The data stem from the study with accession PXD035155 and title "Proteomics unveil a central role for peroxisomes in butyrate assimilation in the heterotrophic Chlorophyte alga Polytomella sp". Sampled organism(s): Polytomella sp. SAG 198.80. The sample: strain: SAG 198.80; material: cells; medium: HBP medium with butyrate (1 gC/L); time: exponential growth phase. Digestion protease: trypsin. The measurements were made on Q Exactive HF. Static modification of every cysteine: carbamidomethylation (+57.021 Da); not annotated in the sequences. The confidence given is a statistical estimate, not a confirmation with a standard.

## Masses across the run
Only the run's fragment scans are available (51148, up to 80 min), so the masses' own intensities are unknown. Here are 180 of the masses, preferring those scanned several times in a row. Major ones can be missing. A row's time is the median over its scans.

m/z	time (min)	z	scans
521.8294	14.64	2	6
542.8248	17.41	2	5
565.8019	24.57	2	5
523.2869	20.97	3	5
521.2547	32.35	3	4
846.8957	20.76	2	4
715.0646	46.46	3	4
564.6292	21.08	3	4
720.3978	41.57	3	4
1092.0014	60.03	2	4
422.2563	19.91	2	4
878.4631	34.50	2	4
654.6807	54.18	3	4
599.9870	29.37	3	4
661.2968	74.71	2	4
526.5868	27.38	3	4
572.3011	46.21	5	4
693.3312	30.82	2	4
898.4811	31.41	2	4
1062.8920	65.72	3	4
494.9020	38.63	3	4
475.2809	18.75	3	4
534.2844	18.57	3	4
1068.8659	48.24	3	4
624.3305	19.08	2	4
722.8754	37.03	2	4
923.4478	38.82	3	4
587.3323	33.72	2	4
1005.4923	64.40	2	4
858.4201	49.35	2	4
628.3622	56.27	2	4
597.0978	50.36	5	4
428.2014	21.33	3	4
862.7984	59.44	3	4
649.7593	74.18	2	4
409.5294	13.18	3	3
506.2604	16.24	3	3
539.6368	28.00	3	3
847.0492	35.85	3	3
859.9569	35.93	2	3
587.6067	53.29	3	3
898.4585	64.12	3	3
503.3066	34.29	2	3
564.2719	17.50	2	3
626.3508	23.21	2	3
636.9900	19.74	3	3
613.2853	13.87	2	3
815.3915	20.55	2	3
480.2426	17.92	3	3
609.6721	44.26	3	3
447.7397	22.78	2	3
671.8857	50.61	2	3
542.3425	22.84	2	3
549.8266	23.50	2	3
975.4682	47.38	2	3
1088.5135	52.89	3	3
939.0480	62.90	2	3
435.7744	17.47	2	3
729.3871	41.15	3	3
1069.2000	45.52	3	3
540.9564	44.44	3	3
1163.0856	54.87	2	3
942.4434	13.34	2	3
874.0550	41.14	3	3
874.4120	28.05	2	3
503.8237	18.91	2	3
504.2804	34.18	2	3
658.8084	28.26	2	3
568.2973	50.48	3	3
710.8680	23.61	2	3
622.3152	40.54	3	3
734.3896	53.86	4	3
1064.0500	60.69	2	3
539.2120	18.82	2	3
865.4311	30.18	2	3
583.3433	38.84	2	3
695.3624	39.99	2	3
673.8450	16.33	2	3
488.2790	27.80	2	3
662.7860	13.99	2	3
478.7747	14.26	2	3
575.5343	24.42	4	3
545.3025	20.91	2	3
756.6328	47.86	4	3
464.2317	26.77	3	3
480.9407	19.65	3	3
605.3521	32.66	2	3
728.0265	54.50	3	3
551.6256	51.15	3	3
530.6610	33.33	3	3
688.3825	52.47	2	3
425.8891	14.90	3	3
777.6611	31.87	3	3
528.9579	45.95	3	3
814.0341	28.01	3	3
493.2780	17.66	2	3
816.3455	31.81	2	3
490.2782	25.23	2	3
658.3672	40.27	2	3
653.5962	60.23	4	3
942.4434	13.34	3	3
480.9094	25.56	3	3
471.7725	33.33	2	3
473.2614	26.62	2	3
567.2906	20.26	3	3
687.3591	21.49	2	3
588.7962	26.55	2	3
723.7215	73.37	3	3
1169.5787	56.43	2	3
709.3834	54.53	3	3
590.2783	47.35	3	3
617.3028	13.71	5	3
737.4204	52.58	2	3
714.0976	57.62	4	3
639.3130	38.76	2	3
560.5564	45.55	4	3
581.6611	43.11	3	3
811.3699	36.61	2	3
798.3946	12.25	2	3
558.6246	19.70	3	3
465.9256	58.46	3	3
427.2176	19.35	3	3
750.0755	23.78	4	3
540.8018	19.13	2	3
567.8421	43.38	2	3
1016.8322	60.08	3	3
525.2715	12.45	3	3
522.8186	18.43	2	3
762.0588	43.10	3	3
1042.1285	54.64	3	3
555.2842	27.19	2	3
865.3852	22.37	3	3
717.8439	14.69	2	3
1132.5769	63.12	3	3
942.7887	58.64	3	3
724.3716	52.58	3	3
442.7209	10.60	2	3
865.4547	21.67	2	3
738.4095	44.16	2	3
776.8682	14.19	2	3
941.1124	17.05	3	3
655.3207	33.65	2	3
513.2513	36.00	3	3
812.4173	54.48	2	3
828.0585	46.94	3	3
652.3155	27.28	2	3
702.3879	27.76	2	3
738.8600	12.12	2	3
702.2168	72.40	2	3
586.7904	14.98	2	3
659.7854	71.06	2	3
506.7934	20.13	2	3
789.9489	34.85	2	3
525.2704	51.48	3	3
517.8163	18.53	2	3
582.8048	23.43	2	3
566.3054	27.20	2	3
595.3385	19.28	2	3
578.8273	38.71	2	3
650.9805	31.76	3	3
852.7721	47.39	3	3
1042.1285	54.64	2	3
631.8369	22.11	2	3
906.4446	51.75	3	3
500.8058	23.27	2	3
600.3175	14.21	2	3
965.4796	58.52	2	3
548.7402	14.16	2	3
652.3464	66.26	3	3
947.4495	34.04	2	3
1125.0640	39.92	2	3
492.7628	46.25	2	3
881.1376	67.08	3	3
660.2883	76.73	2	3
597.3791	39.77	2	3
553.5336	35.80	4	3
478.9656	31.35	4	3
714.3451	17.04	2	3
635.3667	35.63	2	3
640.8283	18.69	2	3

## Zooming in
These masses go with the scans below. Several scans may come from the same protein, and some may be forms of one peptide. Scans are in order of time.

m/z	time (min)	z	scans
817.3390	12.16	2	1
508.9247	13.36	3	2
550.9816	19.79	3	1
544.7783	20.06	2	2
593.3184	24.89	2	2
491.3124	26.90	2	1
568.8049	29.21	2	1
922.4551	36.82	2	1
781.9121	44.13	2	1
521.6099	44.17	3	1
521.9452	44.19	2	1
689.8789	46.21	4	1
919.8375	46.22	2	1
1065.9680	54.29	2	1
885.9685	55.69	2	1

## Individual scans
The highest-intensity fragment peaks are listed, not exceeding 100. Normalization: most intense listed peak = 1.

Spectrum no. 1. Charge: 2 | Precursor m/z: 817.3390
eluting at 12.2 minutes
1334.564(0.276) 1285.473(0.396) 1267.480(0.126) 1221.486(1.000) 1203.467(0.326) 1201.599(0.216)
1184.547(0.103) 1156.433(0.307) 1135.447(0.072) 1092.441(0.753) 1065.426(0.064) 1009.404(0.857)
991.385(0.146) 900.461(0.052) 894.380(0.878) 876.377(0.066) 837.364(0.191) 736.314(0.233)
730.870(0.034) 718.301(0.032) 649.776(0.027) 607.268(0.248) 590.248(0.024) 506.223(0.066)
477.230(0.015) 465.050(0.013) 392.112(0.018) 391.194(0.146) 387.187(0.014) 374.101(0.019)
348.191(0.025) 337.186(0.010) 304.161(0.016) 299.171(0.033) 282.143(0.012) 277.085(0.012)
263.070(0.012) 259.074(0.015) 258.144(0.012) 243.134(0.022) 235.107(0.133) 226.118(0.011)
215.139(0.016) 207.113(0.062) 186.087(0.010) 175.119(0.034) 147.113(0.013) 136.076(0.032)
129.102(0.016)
Putative IDs:
* YAIEM[Oxidation]DGTETDSER with an M+1 precursor, near certain, 99%
From: 4-hydroxy-3-methylbut-2-en-1-yl diphosphate synthase (ferredoxin), chloroplastic (PPAR00522_LOCUS323, A0A7S0ULX5, Polytomella parva)
Marked peaks: imm Y at 136.076, y1 at 175.119, a2 at 207.113, IE-CO internal at 215.139, b2 at 235.107, IE internal at 243.134, EM[Oxidation]-H2O internal at 259.074, M[Oxidation]D internal at 263.070, EM[Oxidation] internal at 277.085, y2 at 304.161, b3 at 348.191, EM[Oxidation]D-H2O internal at 374.101, y3 at 391.194, EM[Oxidation]D internal at 392.112, b4 at 477.230, y4 at 506.223, y5-NH3 at 590.248, y5 at 607.268, y6-H2O at 718.301, y6 at 736.314, y7 at 837.364, y8-H2O at 876.377, y8 at 894.380, y9-H2O at 991.385, y9 at 1009.404, y10-CH4SO at 1092.441, y10 at 1156.433, y11-CH4SO at 1221.486, y11-H2O at 1267.480, y11 at 1285.473, y12-CH4SO at 1334.564

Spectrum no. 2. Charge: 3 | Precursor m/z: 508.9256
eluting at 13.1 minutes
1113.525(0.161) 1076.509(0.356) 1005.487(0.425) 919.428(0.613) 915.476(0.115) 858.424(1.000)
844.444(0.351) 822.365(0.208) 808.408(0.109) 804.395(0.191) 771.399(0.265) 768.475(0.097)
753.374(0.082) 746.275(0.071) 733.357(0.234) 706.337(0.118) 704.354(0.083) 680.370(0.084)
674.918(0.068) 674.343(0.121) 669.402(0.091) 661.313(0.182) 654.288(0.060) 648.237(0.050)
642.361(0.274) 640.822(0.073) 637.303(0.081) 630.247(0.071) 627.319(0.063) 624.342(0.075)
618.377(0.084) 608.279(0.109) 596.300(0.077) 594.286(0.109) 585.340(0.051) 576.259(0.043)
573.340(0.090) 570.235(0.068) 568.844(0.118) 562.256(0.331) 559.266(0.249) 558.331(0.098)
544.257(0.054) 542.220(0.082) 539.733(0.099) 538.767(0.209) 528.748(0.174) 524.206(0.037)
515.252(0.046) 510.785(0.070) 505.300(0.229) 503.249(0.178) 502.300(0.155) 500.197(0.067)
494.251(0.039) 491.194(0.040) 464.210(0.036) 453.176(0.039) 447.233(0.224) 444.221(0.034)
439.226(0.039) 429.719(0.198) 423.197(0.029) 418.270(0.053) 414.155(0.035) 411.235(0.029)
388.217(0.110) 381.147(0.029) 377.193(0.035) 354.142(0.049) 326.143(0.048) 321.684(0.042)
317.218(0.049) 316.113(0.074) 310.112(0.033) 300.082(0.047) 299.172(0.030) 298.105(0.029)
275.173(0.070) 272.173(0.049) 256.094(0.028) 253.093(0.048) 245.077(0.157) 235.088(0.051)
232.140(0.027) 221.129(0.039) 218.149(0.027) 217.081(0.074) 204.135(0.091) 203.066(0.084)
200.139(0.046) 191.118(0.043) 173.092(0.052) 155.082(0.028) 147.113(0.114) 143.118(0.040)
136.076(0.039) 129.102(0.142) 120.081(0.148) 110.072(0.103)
Putative IDs:
* LANLGHDACAGGLGAK, near certain, 99%
From: 4-hydroxy-3-methylbut-2-en-1-yl diphosphate synthase (ferredoxin), chloroplastic (PPAR00522_LOCUS323, A0A7S0ULX5, Polytomella parva)
Marked peaks: imm H at 110.072, y1-H2O at 129.102, y1 at 147.113, y2-H2O at 200.139, y2 at 218.149, y3 at 275.173, b3 at 299.172, y6 at 502.300, prec-NH3+++ at 503.249, y11++ at 528.748, y7 at 573.340, y15++ at 706.337, y8 at 733.357, y9 at 804.395, y10 at 919.428, y12 at 1113.525

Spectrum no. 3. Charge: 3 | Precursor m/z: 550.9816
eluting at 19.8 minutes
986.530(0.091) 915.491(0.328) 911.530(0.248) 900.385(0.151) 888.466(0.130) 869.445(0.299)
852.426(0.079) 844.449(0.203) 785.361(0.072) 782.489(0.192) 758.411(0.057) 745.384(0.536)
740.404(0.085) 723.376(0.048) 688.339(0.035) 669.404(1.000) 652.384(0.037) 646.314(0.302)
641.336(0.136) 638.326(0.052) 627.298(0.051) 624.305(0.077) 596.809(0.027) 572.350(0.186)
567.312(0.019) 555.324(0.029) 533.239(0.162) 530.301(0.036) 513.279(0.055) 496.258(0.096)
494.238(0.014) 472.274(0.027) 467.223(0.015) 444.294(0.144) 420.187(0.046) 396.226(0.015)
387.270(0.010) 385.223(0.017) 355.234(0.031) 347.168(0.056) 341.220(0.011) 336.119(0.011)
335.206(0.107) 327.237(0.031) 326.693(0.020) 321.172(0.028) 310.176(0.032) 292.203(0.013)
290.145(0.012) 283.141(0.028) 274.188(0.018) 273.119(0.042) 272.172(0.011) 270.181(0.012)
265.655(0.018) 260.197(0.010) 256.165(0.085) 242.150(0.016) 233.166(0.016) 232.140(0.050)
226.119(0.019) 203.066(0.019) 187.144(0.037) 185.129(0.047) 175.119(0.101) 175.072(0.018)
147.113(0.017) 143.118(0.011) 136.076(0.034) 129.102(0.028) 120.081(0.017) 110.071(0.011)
Putative IDs:
* KQQQQVELPQGIVR, near certain, 99%
From: 4-hydroxy-3-methylbut-2-en-1-yl diphosphate synthase (ferredoxin), chloroplastic (PPAR00522_LOCUS323, A0A7S0ULX5, Polytomella parva)
Marked peaks: b2-H2O++ at 120.081, y1 at 175.119, PQ internal at 226.119, GIV internal at 270.181, y2 at 274.188, PQG internal at 283.141, b5++ at 321.172, y6-NH3++ at 326.693, y6++ at 335.206, b3 at 385.223, y3 at 387.270, LPQG internal at 396.226, y4 at 444.294, b4 at 513.279, y5-NH3 at 555.324, y5 at 572.350, b5-NH3 at 624.305, b5 at 641.336, y6-NH3 at 652.384, y6 at 669.404, b6-NH3 at 723.376, b6 at 740.404, y7 at 782.489, b7-NH3 at 852.426, b7 at 869.445, y8 at 911.530

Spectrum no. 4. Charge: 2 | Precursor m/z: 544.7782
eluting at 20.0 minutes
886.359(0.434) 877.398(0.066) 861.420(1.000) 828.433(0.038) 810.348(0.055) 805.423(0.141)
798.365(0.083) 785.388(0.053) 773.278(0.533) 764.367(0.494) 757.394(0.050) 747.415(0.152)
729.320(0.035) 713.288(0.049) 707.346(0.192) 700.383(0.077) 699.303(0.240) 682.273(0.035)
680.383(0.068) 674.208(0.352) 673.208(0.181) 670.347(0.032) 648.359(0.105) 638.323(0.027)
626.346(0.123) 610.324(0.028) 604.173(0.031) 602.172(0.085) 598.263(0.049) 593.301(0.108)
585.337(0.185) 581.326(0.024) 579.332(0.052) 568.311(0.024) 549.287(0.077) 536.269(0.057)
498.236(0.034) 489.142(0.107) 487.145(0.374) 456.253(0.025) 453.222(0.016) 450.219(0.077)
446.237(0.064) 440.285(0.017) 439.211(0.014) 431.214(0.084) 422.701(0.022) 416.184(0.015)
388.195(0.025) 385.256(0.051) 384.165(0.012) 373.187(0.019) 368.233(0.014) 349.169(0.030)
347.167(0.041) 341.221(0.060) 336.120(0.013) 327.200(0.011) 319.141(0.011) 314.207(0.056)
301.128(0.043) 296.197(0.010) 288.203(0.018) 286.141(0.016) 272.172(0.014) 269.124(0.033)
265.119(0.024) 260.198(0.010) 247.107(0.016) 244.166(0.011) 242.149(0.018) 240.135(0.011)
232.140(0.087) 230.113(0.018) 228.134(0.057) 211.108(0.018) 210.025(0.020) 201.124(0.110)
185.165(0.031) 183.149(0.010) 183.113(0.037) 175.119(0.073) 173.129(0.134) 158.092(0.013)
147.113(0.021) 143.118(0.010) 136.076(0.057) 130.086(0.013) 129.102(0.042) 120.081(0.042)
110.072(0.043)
Putative IDs:
* INPGNFVDGR, near certain, 99%
From: 4-hydroxy-3-methylbut-2-en-1-yl diphosphate synthase (ferredoxin), chloroplastic (PPAR00522_LOCUS323, A0A7S0ULX5, Polytomella parva)
Marked peaks: imm F at 120.081, y1-NH3 at 158.092, y1 at 175.119, b2-NH3 at 211.108, b2 at 228.134, y2 at 232.140, NPG internal at 269.124, GNF internal at 319.141, y3 at 347.167, y8-NH3++ at 422.701, y8++ at 431.214, y4 at 446.237, prec-NH3++ at 536.269, y5 at 593.301, y6 at 707.346, y7 at 764.367, y8 at 861.420

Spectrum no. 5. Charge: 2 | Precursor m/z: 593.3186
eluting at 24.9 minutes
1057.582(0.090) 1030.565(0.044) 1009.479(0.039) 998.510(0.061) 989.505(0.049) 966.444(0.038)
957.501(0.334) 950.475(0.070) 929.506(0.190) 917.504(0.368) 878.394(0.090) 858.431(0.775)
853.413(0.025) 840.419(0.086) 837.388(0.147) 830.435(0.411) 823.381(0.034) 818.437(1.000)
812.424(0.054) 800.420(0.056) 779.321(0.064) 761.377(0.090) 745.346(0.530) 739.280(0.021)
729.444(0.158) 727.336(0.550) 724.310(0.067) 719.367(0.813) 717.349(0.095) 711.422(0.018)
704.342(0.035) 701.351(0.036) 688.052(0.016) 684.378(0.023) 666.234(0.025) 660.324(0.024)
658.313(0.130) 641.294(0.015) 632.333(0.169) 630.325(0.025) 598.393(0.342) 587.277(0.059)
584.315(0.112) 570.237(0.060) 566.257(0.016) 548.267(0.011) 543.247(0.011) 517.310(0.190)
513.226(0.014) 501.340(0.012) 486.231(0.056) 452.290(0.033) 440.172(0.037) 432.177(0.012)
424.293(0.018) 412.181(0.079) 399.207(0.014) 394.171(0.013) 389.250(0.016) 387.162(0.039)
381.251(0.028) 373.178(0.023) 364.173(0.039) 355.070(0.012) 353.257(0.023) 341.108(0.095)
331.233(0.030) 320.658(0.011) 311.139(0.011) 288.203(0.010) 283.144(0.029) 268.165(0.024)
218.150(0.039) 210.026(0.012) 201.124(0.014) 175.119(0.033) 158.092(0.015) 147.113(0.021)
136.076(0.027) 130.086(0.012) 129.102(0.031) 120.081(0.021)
Putative IDs:
* QGGDVMPGLIAK, near certain, 99%
From: 4-hydroxy-3-methylbut-2-en-1-yl diphosphate synthase (ferredoxin), chloroplastic (PPAR00522_LOCUS323, A0A7S0ULX5, Polytomella parva)
Marked peaks: y1-H2O at 129.102, y1-NH3 at 130.086, y1 at 147.113, a2 at 158.092, y2-NH3 at 201.124, y2 at 218.150, y3 at 331.233, b4-NH3 at 341.108, y5 at 501.340, b6-H2O at 570.237, prec-H2O++ at 584.315, y6 at 598.393, b8-H2O at 724.310, b9-H2O at 837.388, b10-H2O at 950.475, y11 at 1057.582
Probably mixed in: RDDVTASLVVSDQTLR (3+), giving y1 at 175.119, y2 at 288.203, b3 at 387.162, y3 at 389.250, b4 at 486.231, y4 at 517.310, b5 at 587.277, y5 at 632.333, b6 at 658.313, y6 at 719.367, b7 at 745.346, y7 at 818.437, b8 at 858.431, y8 at 917.504, b9 at 957.501

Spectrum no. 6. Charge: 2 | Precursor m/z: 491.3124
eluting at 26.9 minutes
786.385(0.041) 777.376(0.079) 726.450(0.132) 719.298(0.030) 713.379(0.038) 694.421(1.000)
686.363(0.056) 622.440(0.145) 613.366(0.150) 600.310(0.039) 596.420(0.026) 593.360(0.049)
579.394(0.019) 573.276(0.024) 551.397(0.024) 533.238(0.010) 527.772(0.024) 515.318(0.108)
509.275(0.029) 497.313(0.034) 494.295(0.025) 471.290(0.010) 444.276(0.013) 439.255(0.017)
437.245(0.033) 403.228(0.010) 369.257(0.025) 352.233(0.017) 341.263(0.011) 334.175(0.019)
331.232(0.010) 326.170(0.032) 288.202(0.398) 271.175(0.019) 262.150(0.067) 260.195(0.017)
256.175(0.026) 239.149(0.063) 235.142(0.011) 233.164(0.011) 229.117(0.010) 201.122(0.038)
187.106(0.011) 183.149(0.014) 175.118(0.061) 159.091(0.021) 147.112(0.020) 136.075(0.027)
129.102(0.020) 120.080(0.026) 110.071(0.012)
Putative IDs:
* VRLPLDLR, near certain, 99%
From: 60S ribosomal protein L35 (PPAR00522_LOCUS30, A0A7S0ULP4, Polytomella parva)
Marked peaks: y1 at 175.118, LD-CO internal at 201.122, LD internal at 229.117, b2-NH3 at 239.149, b2 at 256.175, y2-NH3 at 271.175, y2 at 288.202, PLD internal at 326.170, a3 at 341.263, b3-NH3 at 352.233, b3 at 369.257, y3 at 403.228, LPLD internal at 439.255, a5 at 551.397, b5 at 579.394, y5 at 613.366, b6 at 694.421, y6 at 726.450

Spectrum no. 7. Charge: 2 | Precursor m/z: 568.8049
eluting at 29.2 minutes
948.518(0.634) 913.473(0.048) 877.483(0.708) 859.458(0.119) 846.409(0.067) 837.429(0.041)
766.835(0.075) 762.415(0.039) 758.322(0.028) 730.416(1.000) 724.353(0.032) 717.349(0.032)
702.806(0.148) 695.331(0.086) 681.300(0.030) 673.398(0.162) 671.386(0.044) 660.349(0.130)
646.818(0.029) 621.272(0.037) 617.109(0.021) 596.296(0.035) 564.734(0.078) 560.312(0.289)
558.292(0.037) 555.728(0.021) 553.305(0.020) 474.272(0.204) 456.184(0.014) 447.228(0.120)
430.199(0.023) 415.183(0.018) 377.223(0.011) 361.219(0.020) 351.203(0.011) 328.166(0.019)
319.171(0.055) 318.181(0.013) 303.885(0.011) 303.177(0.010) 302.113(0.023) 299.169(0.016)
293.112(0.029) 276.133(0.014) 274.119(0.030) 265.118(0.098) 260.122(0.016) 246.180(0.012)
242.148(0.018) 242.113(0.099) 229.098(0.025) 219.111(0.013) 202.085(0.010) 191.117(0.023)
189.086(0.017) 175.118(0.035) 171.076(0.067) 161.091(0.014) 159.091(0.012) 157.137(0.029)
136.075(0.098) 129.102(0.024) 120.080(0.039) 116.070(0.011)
Putative IDs:
* STAFGLLQGSR, near certain, 99%
From: 4-hydroxy-3-methylbut-2-en-1-yl diphosphate synthase (ferredoxin), chloroplastic (PPAR00522_LOCUS323, A0A7S0ULX5, Polytomella parva)
Marked peaks: imm F at 120.080, a2 at 161.091, b2-H2O at 171.076, y1 at 175.118, b2 at 189.086, AF-CO internal at 191.117, AF internal at 219.111, b3-H2O at 242.113, LQ internal at 242.148, b3 at 260.122, AFG internal at 276.133, LQG internal at 299.169, FGL internal at 318.181, y3 at 319.171, y4-NH3 at 430.199, y4 at 447.228, y5 at 560.312, y6 at 673.398, y7 at 730.416, y8 at 877.483, y9 at 948.518

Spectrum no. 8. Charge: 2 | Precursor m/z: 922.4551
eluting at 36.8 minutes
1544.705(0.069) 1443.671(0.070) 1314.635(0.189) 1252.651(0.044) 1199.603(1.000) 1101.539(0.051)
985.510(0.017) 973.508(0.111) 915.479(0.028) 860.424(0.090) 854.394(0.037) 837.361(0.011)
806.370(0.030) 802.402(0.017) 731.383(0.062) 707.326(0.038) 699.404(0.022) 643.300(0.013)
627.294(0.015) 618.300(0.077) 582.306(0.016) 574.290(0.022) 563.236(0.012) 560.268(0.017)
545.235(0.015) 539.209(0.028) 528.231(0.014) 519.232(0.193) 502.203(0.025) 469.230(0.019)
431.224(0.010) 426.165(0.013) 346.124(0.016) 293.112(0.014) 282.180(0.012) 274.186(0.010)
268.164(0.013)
Putative IDs:
* VSLTEDPELEIVPCSR, near certain, 99%
From: 4-hydroxy-3-methylbut-2-en-1-yl diphosphate synthase (ferredoxin), chloroplastic (PPAR00522_LOCUS323, A0A7S0ULX5, Polytomella parva)
Marked peaks: b3-H2O at 282.180, TED internal at 346.124, PELE internal at 469.230, y4-NH3 at 502.203, y4 at 519.232, PELEI internal at 582.306, y5 at 618.300, b6-H2O at 627.294, y6 at 731.383, y7 at 860.424, y8 at 973.508, y10 at 1199.603, y11 at 1314.635, y12 at 1443.671, y13 at 1544.705

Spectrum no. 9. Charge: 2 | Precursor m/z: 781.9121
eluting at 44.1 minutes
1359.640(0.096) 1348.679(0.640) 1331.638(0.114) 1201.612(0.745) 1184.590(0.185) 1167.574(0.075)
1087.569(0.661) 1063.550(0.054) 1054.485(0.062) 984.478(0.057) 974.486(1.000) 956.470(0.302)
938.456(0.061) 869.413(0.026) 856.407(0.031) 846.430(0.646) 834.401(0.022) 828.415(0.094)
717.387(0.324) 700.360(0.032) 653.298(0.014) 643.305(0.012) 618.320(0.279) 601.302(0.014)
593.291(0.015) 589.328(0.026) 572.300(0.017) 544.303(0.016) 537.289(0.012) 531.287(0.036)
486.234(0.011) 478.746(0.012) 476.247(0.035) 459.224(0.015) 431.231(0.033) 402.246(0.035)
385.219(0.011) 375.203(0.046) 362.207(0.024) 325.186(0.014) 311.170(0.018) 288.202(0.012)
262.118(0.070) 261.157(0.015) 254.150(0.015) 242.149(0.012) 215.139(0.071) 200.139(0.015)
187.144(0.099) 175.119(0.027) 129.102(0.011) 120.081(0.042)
Putative IDs:
* TLFNLQEVSENIR, near certain, 99%
From: 4-hydroxy-3-methylbut-2-en-1-yl diphosphate synthase (ferredoxin), chloroplastic (PPAR00522_LOCUS323, A0A7S0ULX5, Polytomella parva)
Marked peaks: imm F at 120.081, y1 at 175.119, a2 at 187.144, b2 at 215.139, LQ internal at 242.149, LF internal at 261.157, FN internal at 262.118, y2 at 288.202, b3 at 362.207, LFN internal at 375.203, y3-NH3 at 385.219, y3 at 402.246, b4-NH3 at 459.224, b4 at 476.247, y8-H2O++ at 478.746, y4 at 531.287, b5-NH3 at 572.300, b5 at 589.328, y10++ at 601.302, y5 at 618.320, b6-NH3 at 700.360, b6 at 717.387, b7-H2O at 828.415, b7 at 846.430, y8-H2O at 956.470, y8 at 974.486, y9 at 1087.569, y10-NH3 at 1184.590, y10 at 1201.612, y11-NH3 at 1331.638, y11 at 1348.679

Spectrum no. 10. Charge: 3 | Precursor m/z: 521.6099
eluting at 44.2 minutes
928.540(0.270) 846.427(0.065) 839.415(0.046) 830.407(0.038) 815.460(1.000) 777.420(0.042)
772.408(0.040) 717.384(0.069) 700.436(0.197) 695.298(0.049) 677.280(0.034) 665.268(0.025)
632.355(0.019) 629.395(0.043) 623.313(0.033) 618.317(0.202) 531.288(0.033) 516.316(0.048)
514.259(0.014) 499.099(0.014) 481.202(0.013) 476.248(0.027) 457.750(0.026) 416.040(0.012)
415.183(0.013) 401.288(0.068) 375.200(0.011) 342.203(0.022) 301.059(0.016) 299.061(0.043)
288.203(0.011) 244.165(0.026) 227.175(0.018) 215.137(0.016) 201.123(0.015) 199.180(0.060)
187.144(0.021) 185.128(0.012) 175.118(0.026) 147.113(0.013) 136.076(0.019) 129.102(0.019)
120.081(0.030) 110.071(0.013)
Same neutral mass as scan 9, in a different charge state and at about the same time. Shared peaks include scan 9's b2, b4, b6, b7, y1, y2, y4 and y5.
Putative IDs:
* TLFNLQEVSENIR, near certain, 99%
From: 4-hydroxy-3-methylbut-2-en-1-yl diphosphate synthase (ferredoxin), chloroplastic (PPAR00522_LOCUS323, A0A7S0ULX5, Polytomella parva)
Marked peaks: imm F at 120.081, y1 at 175.118, a2 at 187.144, b2 at 215.137, y2 at 288.203, b4 at 476.248, y4-NH3 at 514.259, y4 at 531.288, y5 at 618.317, b6 at 717.384, b7 at 846.427

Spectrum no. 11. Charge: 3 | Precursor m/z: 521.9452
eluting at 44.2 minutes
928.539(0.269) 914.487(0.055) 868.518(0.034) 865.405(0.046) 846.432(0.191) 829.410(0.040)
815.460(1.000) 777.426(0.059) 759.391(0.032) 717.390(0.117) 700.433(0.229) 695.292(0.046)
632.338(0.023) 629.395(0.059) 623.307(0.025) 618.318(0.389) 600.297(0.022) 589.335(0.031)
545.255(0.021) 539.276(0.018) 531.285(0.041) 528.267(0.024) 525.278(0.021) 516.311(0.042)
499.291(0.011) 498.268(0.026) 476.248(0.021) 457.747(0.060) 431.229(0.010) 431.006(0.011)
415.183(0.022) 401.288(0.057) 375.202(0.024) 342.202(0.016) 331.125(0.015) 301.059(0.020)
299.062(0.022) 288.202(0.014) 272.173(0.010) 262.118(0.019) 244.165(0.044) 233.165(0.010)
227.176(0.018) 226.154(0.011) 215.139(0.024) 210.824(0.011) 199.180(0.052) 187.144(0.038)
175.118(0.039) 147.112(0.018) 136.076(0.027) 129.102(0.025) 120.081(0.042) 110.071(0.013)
Putative IDs:
* TLFNLQEVSENIR with an M+1 precursor, near certain, 98%
From: 4-hydroxy-3-methylbut-2-en-1-yl diphosphate synthase (ferredoxin), chloroplastic (PPAR00522_LOCUS323, A0A7S0ULX5, Polytomella parva)
Marked peaks: imm F at 120.081, y1 at 175.118, a2 at 187.144, b2 at 215.139, y2 at 288.202, SEN internal at 331.125, LFN internal at 375.202, b4 at 476.248, y4 at 531.285, b5 at 589.335, y5 at 618.318, b6 at 717.390, b7-NH3 at 829.410, b7 at 846.432

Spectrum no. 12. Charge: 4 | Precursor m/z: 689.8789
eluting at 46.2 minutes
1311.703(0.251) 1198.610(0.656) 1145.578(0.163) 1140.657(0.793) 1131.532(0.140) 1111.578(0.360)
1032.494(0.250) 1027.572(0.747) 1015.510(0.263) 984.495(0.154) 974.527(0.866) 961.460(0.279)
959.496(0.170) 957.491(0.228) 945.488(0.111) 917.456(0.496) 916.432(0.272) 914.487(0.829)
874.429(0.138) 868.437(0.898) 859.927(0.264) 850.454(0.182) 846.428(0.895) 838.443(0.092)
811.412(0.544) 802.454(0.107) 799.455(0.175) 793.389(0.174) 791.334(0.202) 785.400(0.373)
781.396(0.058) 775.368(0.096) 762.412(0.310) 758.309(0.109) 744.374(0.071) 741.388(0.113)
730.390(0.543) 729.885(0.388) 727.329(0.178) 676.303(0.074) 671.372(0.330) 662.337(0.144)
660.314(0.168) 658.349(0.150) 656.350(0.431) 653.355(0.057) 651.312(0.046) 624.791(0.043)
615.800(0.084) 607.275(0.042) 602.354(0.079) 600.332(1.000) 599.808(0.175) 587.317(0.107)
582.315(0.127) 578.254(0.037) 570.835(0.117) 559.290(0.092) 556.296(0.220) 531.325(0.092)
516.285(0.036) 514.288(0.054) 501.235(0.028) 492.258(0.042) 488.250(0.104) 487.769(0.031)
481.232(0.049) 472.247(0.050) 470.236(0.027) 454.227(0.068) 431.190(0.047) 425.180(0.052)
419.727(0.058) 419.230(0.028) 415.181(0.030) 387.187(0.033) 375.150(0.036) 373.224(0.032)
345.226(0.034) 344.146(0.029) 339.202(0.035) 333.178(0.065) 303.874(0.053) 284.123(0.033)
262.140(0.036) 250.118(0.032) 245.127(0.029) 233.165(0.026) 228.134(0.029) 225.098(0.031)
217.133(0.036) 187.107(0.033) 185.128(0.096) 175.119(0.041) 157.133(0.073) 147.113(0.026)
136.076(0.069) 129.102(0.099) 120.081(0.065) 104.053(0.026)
Putative IDs:
* LAVGMPFKDVATSDAILLDKAPGIADK, very likely, 90%
From: 4-hydroxy-3-methylbut-2-en-1-yl diphosphate synthase (ferredoxin), chloroplastic (PPAR00522_LOCUS323, A0A7S0ULX5, Polytomella parva)
Marked peaks: imm M at 104.053, imm F at 120.081, y1-H2O at 129.102, y1 at 147.113, a2 at 157.133, b2 at 185.128, AVG internal at 228.134, y2 at 262.140, y3 at 333.178, APGI internal at 339.202, PFK internal at 373.224, ATSD internal at 375.150, DVAT internal at 387.187, PGIAD internal at 454.227, PFKD internal at 488.250, y10++ at 514.288, b11-H2O++ at 556.296, y11++ at 570.835, y6-H2O at 582.315, PFKDV internal at 587.317, y6 at 600.332, y7-H2O at 653.355, PFKDVA internal at 658.349, y7 at 671.372, y22+++ at 762.412, y8 at 799.455, y9 at 914.487, b9 at 959.496, y10 at 1027.572, b11-H2O at 1111.578, y11 at 1140.657
Probably mixed in: LKDVEAEMVNYFLSHKDEASVGLR (4+), giving y1 at 175.119, y5 at 531.325, b7 at 785.400, y8 at 846.428, y9 at 974.527, b9 at 1015.510, y11 at 1198.610, y12 at 1311.703

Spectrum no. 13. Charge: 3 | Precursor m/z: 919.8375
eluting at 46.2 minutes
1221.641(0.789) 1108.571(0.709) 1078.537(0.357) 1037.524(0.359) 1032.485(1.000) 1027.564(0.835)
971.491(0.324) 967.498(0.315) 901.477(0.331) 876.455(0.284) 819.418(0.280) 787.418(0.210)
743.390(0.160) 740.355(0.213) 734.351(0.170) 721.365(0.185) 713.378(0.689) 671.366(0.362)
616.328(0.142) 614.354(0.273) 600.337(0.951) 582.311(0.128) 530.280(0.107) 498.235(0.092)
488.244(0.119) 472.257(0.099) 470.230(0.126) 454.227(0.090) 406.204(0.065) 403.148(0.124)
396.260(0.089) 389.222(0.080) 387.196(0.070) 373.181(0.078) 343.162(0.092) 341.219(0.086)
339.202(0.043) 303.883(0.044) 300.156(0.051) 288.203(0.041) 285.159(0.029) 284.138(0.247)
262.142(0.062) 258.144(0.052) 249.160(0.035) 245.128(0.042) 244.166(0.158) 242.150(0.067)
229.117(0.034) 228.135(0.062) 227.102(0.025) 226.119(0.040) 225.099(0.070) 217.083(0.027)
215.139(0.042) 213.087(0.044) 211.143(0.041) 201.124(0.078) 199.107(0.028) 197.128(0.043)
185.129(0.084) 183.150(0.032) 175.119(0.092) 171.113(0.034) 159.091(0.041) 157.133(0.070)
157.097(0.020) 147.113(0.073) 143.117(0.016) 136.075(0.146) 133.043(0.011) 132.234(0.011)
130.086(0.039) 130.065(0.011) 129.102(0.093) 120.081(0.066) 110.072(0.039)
Putative IDs:
* LAVGMPFKDVATSDAILLDKAPGIADK with an M+1 precursor, likely, 70%
* something unlisted, long shot, 30%
From: 4-hydroxy-3-methylbut-2-en-1-yl diphosphate synthase (ferredoxin), chloroplastic (PPAR00522_LOCUS323, A0A7S0ULX5, Polytomella parva), if the peptide is right
Marked peaks: imm F at 120.081, y1-H2O at 129.102, y1-NH3 at 130.086, y1 at 147.113, a2 at 157.133, b2 at 185.129, APG internal at 226.119, AVG internal at 228.135, GIA internal at 242.150, y2 at 262.142, DAI internal at 300.156, APGI internal at 339.202, b4 at 341.219, PGIAD internal at 454.227, b5 at 472.257, y6 at 600.337, y7 at 671.366, y10 at 1027.564

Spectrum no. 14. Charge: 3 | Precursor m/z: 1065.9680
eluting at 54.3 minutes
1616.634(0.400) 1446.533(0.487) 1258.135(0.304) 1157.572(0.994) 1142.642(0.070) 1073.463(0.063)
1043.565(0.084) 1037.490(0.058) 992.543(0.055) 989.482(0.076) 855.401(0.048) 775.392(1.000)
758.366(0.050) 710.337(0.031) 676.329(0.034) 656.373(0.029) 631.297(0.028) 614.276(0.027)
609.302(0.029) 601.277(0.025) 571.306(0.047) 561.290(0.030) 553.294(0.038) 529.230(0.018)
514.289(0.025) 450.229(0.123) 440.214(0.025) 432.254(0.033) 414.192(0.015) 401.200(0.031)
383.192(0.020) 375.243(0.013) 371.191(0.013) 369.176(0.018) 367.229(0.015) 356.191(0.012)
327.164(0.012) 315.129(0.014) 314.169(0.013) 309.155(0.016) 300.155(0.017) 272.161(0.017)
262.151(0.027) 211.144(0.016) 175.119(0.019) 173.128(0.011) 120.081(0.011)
Putative IDs: no reliable match

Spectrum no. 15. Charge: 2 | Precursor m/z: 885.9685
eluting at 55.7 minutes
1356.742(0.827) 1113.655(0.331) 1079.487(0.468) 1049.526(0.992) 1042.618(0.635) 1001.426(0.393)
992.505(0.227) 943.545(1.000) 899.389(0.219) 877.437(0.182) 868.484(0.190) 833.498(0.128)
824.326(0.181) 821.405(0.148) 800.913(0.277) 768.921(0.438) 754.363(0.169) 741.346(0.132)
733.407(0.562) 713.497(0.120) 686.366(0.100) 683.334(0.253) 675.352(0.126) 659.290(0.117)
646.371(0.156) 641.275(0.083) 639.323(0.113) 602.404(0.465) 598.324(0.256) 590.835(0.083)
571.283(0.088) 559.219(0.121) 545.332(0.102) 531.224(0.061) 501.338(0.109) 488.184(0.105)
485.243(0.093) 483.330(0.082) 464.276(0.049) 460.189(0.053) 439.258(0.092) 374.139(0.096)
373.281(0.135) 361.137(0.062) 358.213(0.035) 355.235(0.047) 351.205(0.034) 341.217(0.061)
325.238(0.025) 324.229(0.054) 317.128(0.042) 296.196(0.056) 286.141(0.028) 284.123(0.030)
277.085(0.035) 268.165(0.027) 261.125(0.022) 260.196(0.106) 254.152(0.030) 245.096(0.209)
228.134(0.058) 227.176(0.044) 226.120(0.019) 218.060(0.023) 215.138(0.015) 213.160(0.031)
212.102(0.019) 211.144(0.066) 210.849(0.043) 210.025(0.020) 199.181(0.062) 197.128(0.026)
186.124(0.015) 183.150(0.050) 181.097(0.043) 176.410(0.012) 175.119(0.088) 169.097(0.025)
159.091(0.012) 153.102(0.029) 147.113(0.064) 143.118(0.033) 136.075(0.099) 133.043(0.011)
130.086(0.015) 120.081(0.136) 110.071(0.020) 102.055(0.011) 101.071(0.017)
Putative IDs:
* AVPM[Oxidation]ENAVDDLVQLIK, near certain, 99%
From: 4-hydroxy-3-methylbut-2-en-1-yl diphosphate synthase (ferredoxin), chloroplastic (PPAR00522_LOCUS323, A0A7S0ULX5, Polytomella parva)
Marked peaks: imm Q at 101.071, imm E at 102.055, y1-NH3 at 130.086, a2 at 143.118, y1 at 147.113, b2-H2O at 153.102, y2 at 260.196, b3 at 268.165, AVD internal at 286.141, LVQ internal at 341.217, b4-CH4SO at 351.205, QLI internal at 355.235, y3 at 373.281, PM[Oxidation]E internal at 374.139, y4-H2O at 483.330, PM[Oxidation]EN internal at 488.184, y4 at 501.338, PM[Oxidation]ENA internal at 559.219, y6 at 713.497, y14-CH4SO++ at 768.921, y14++ at 800.913, y8 at 943.545, y9 at 1042.618, y10 at 1113.655, y12 at 1356.742

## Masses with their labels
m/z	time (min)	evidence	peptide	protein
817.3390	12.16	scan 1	YAIEM[Oxidation]DGTETDSER with an M+1 precursor	4-hydroxy-3-methylbut-2-en-1-yl diphosphate synthase (ferredoxin), chloroplastic (A0A7S0ULX5)
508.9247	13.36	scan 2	LANLGHDACAGGLGAK	4-hydroxy-3-methylbut-2-en-1-yl diphosphate synthase (ferredoxin), chloroplastic (A0A7S0ULX5)
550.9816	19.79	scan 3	KQQQQVELPQGIVR	4-hydroxy-3-methylbut-2-en-1-yl diphosphate synthase (ferredoxin), chloroplastic (A0A7S0ULX5)
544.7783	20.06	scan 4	INPGNFVDGR	4-hydroxy-3-methylbut-2-en-1-yl diphosphate synthase (ferredoxin), chloroplastic (A0A7S0ULX5)
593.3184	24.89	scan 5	QGGDVMPGLIAK	4-hydroxy-3-methylbut-2-en-1-yl diphosphate synthase (ferredoxin), chloroplastic (A0A7S0ULX5)
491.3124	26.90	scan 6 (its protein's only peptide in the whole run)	VRLPLDLR	60S ribosomal protein L35 (A0A7S0ULP4) (rests on one peptide)
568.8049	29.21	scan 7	STAFGLLQGSR	4-hydroxy-3-methylbut-2-en-1-yl diphosphate synthase (ferredoxin), chloroplastic (A0A7S0ULX5)
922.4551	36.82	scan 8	VSLTEDPELEIVPCSR	4-hydroxy-3-methylbut-2-en-1-yl diphosphate synthase (ferredoxin), chloroplastic (A0A7S0ULX5)
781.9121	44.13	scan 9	TLFNLQEVSENIR	4-hydroxy-3-methylbut-2-en-1-yl diphosphate synthase (ferredoxin), chloroplastic (A0A7S0ULX5)
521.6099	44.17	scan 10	TLFNLQEVSENIR	4-hydroxy-3-methylbut-2-en-1-yl diphosphate synthase (ferredoxin), chloroplastic (A0A7S0ULX5)
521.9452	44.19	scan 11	TLFNLQEVSENIR with an M+1 precursor	4-hydroxy-3-methylbut-2-en-1-yl diphosphate synthase (ferredoxin), chloroplastic (A0A7S0ULX5)
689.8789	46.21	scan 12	LAVGMPFKDVATSDAILLDKAPGIADK	4-hydroxy-3-methylbut-2-en-1-yl diphosphate synthase (ferredoxin), chloroplastic (A0A7S0ULX5)
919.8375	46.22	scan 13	LAVGMPFKDVATSDAILLDKAPGIADK with an M+1 precursor (uncertain)	4-hydroxy-3-methylbut-2-en-1-yl diphosphate synthase (ferredoxin), chloroplastic (A0A7S0ULX5), if the peptide is right
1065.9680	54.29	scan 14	unlabelled	-
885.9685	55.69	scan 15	AVPM[Oxidation]ENAVDDLVQLIK	4-hydroxy-3-methylbut-2-en-1-yl diphosphate synthase (ferredoxin), chloroplastic (A0A7S0ULX5)

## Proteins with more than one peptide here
- Scans 1, 2, 3, 4, 5, 7, 8, 9, 10, 11, 12 and 15: 10 peptides of 4-hydroxy-3-methylbut-2-en-1-yl diphosphate synthase (ferredoxin), chloroplastic (PPAR00522_LOCUS323, A0A7S0ULX5, Polytomella parva). These scans cover residues 138-147, 296-327, 393-419, 448-459, 469-496, 586-596, 613-625 and 676-691 of its 701 residues. Scan 13 may belong here too.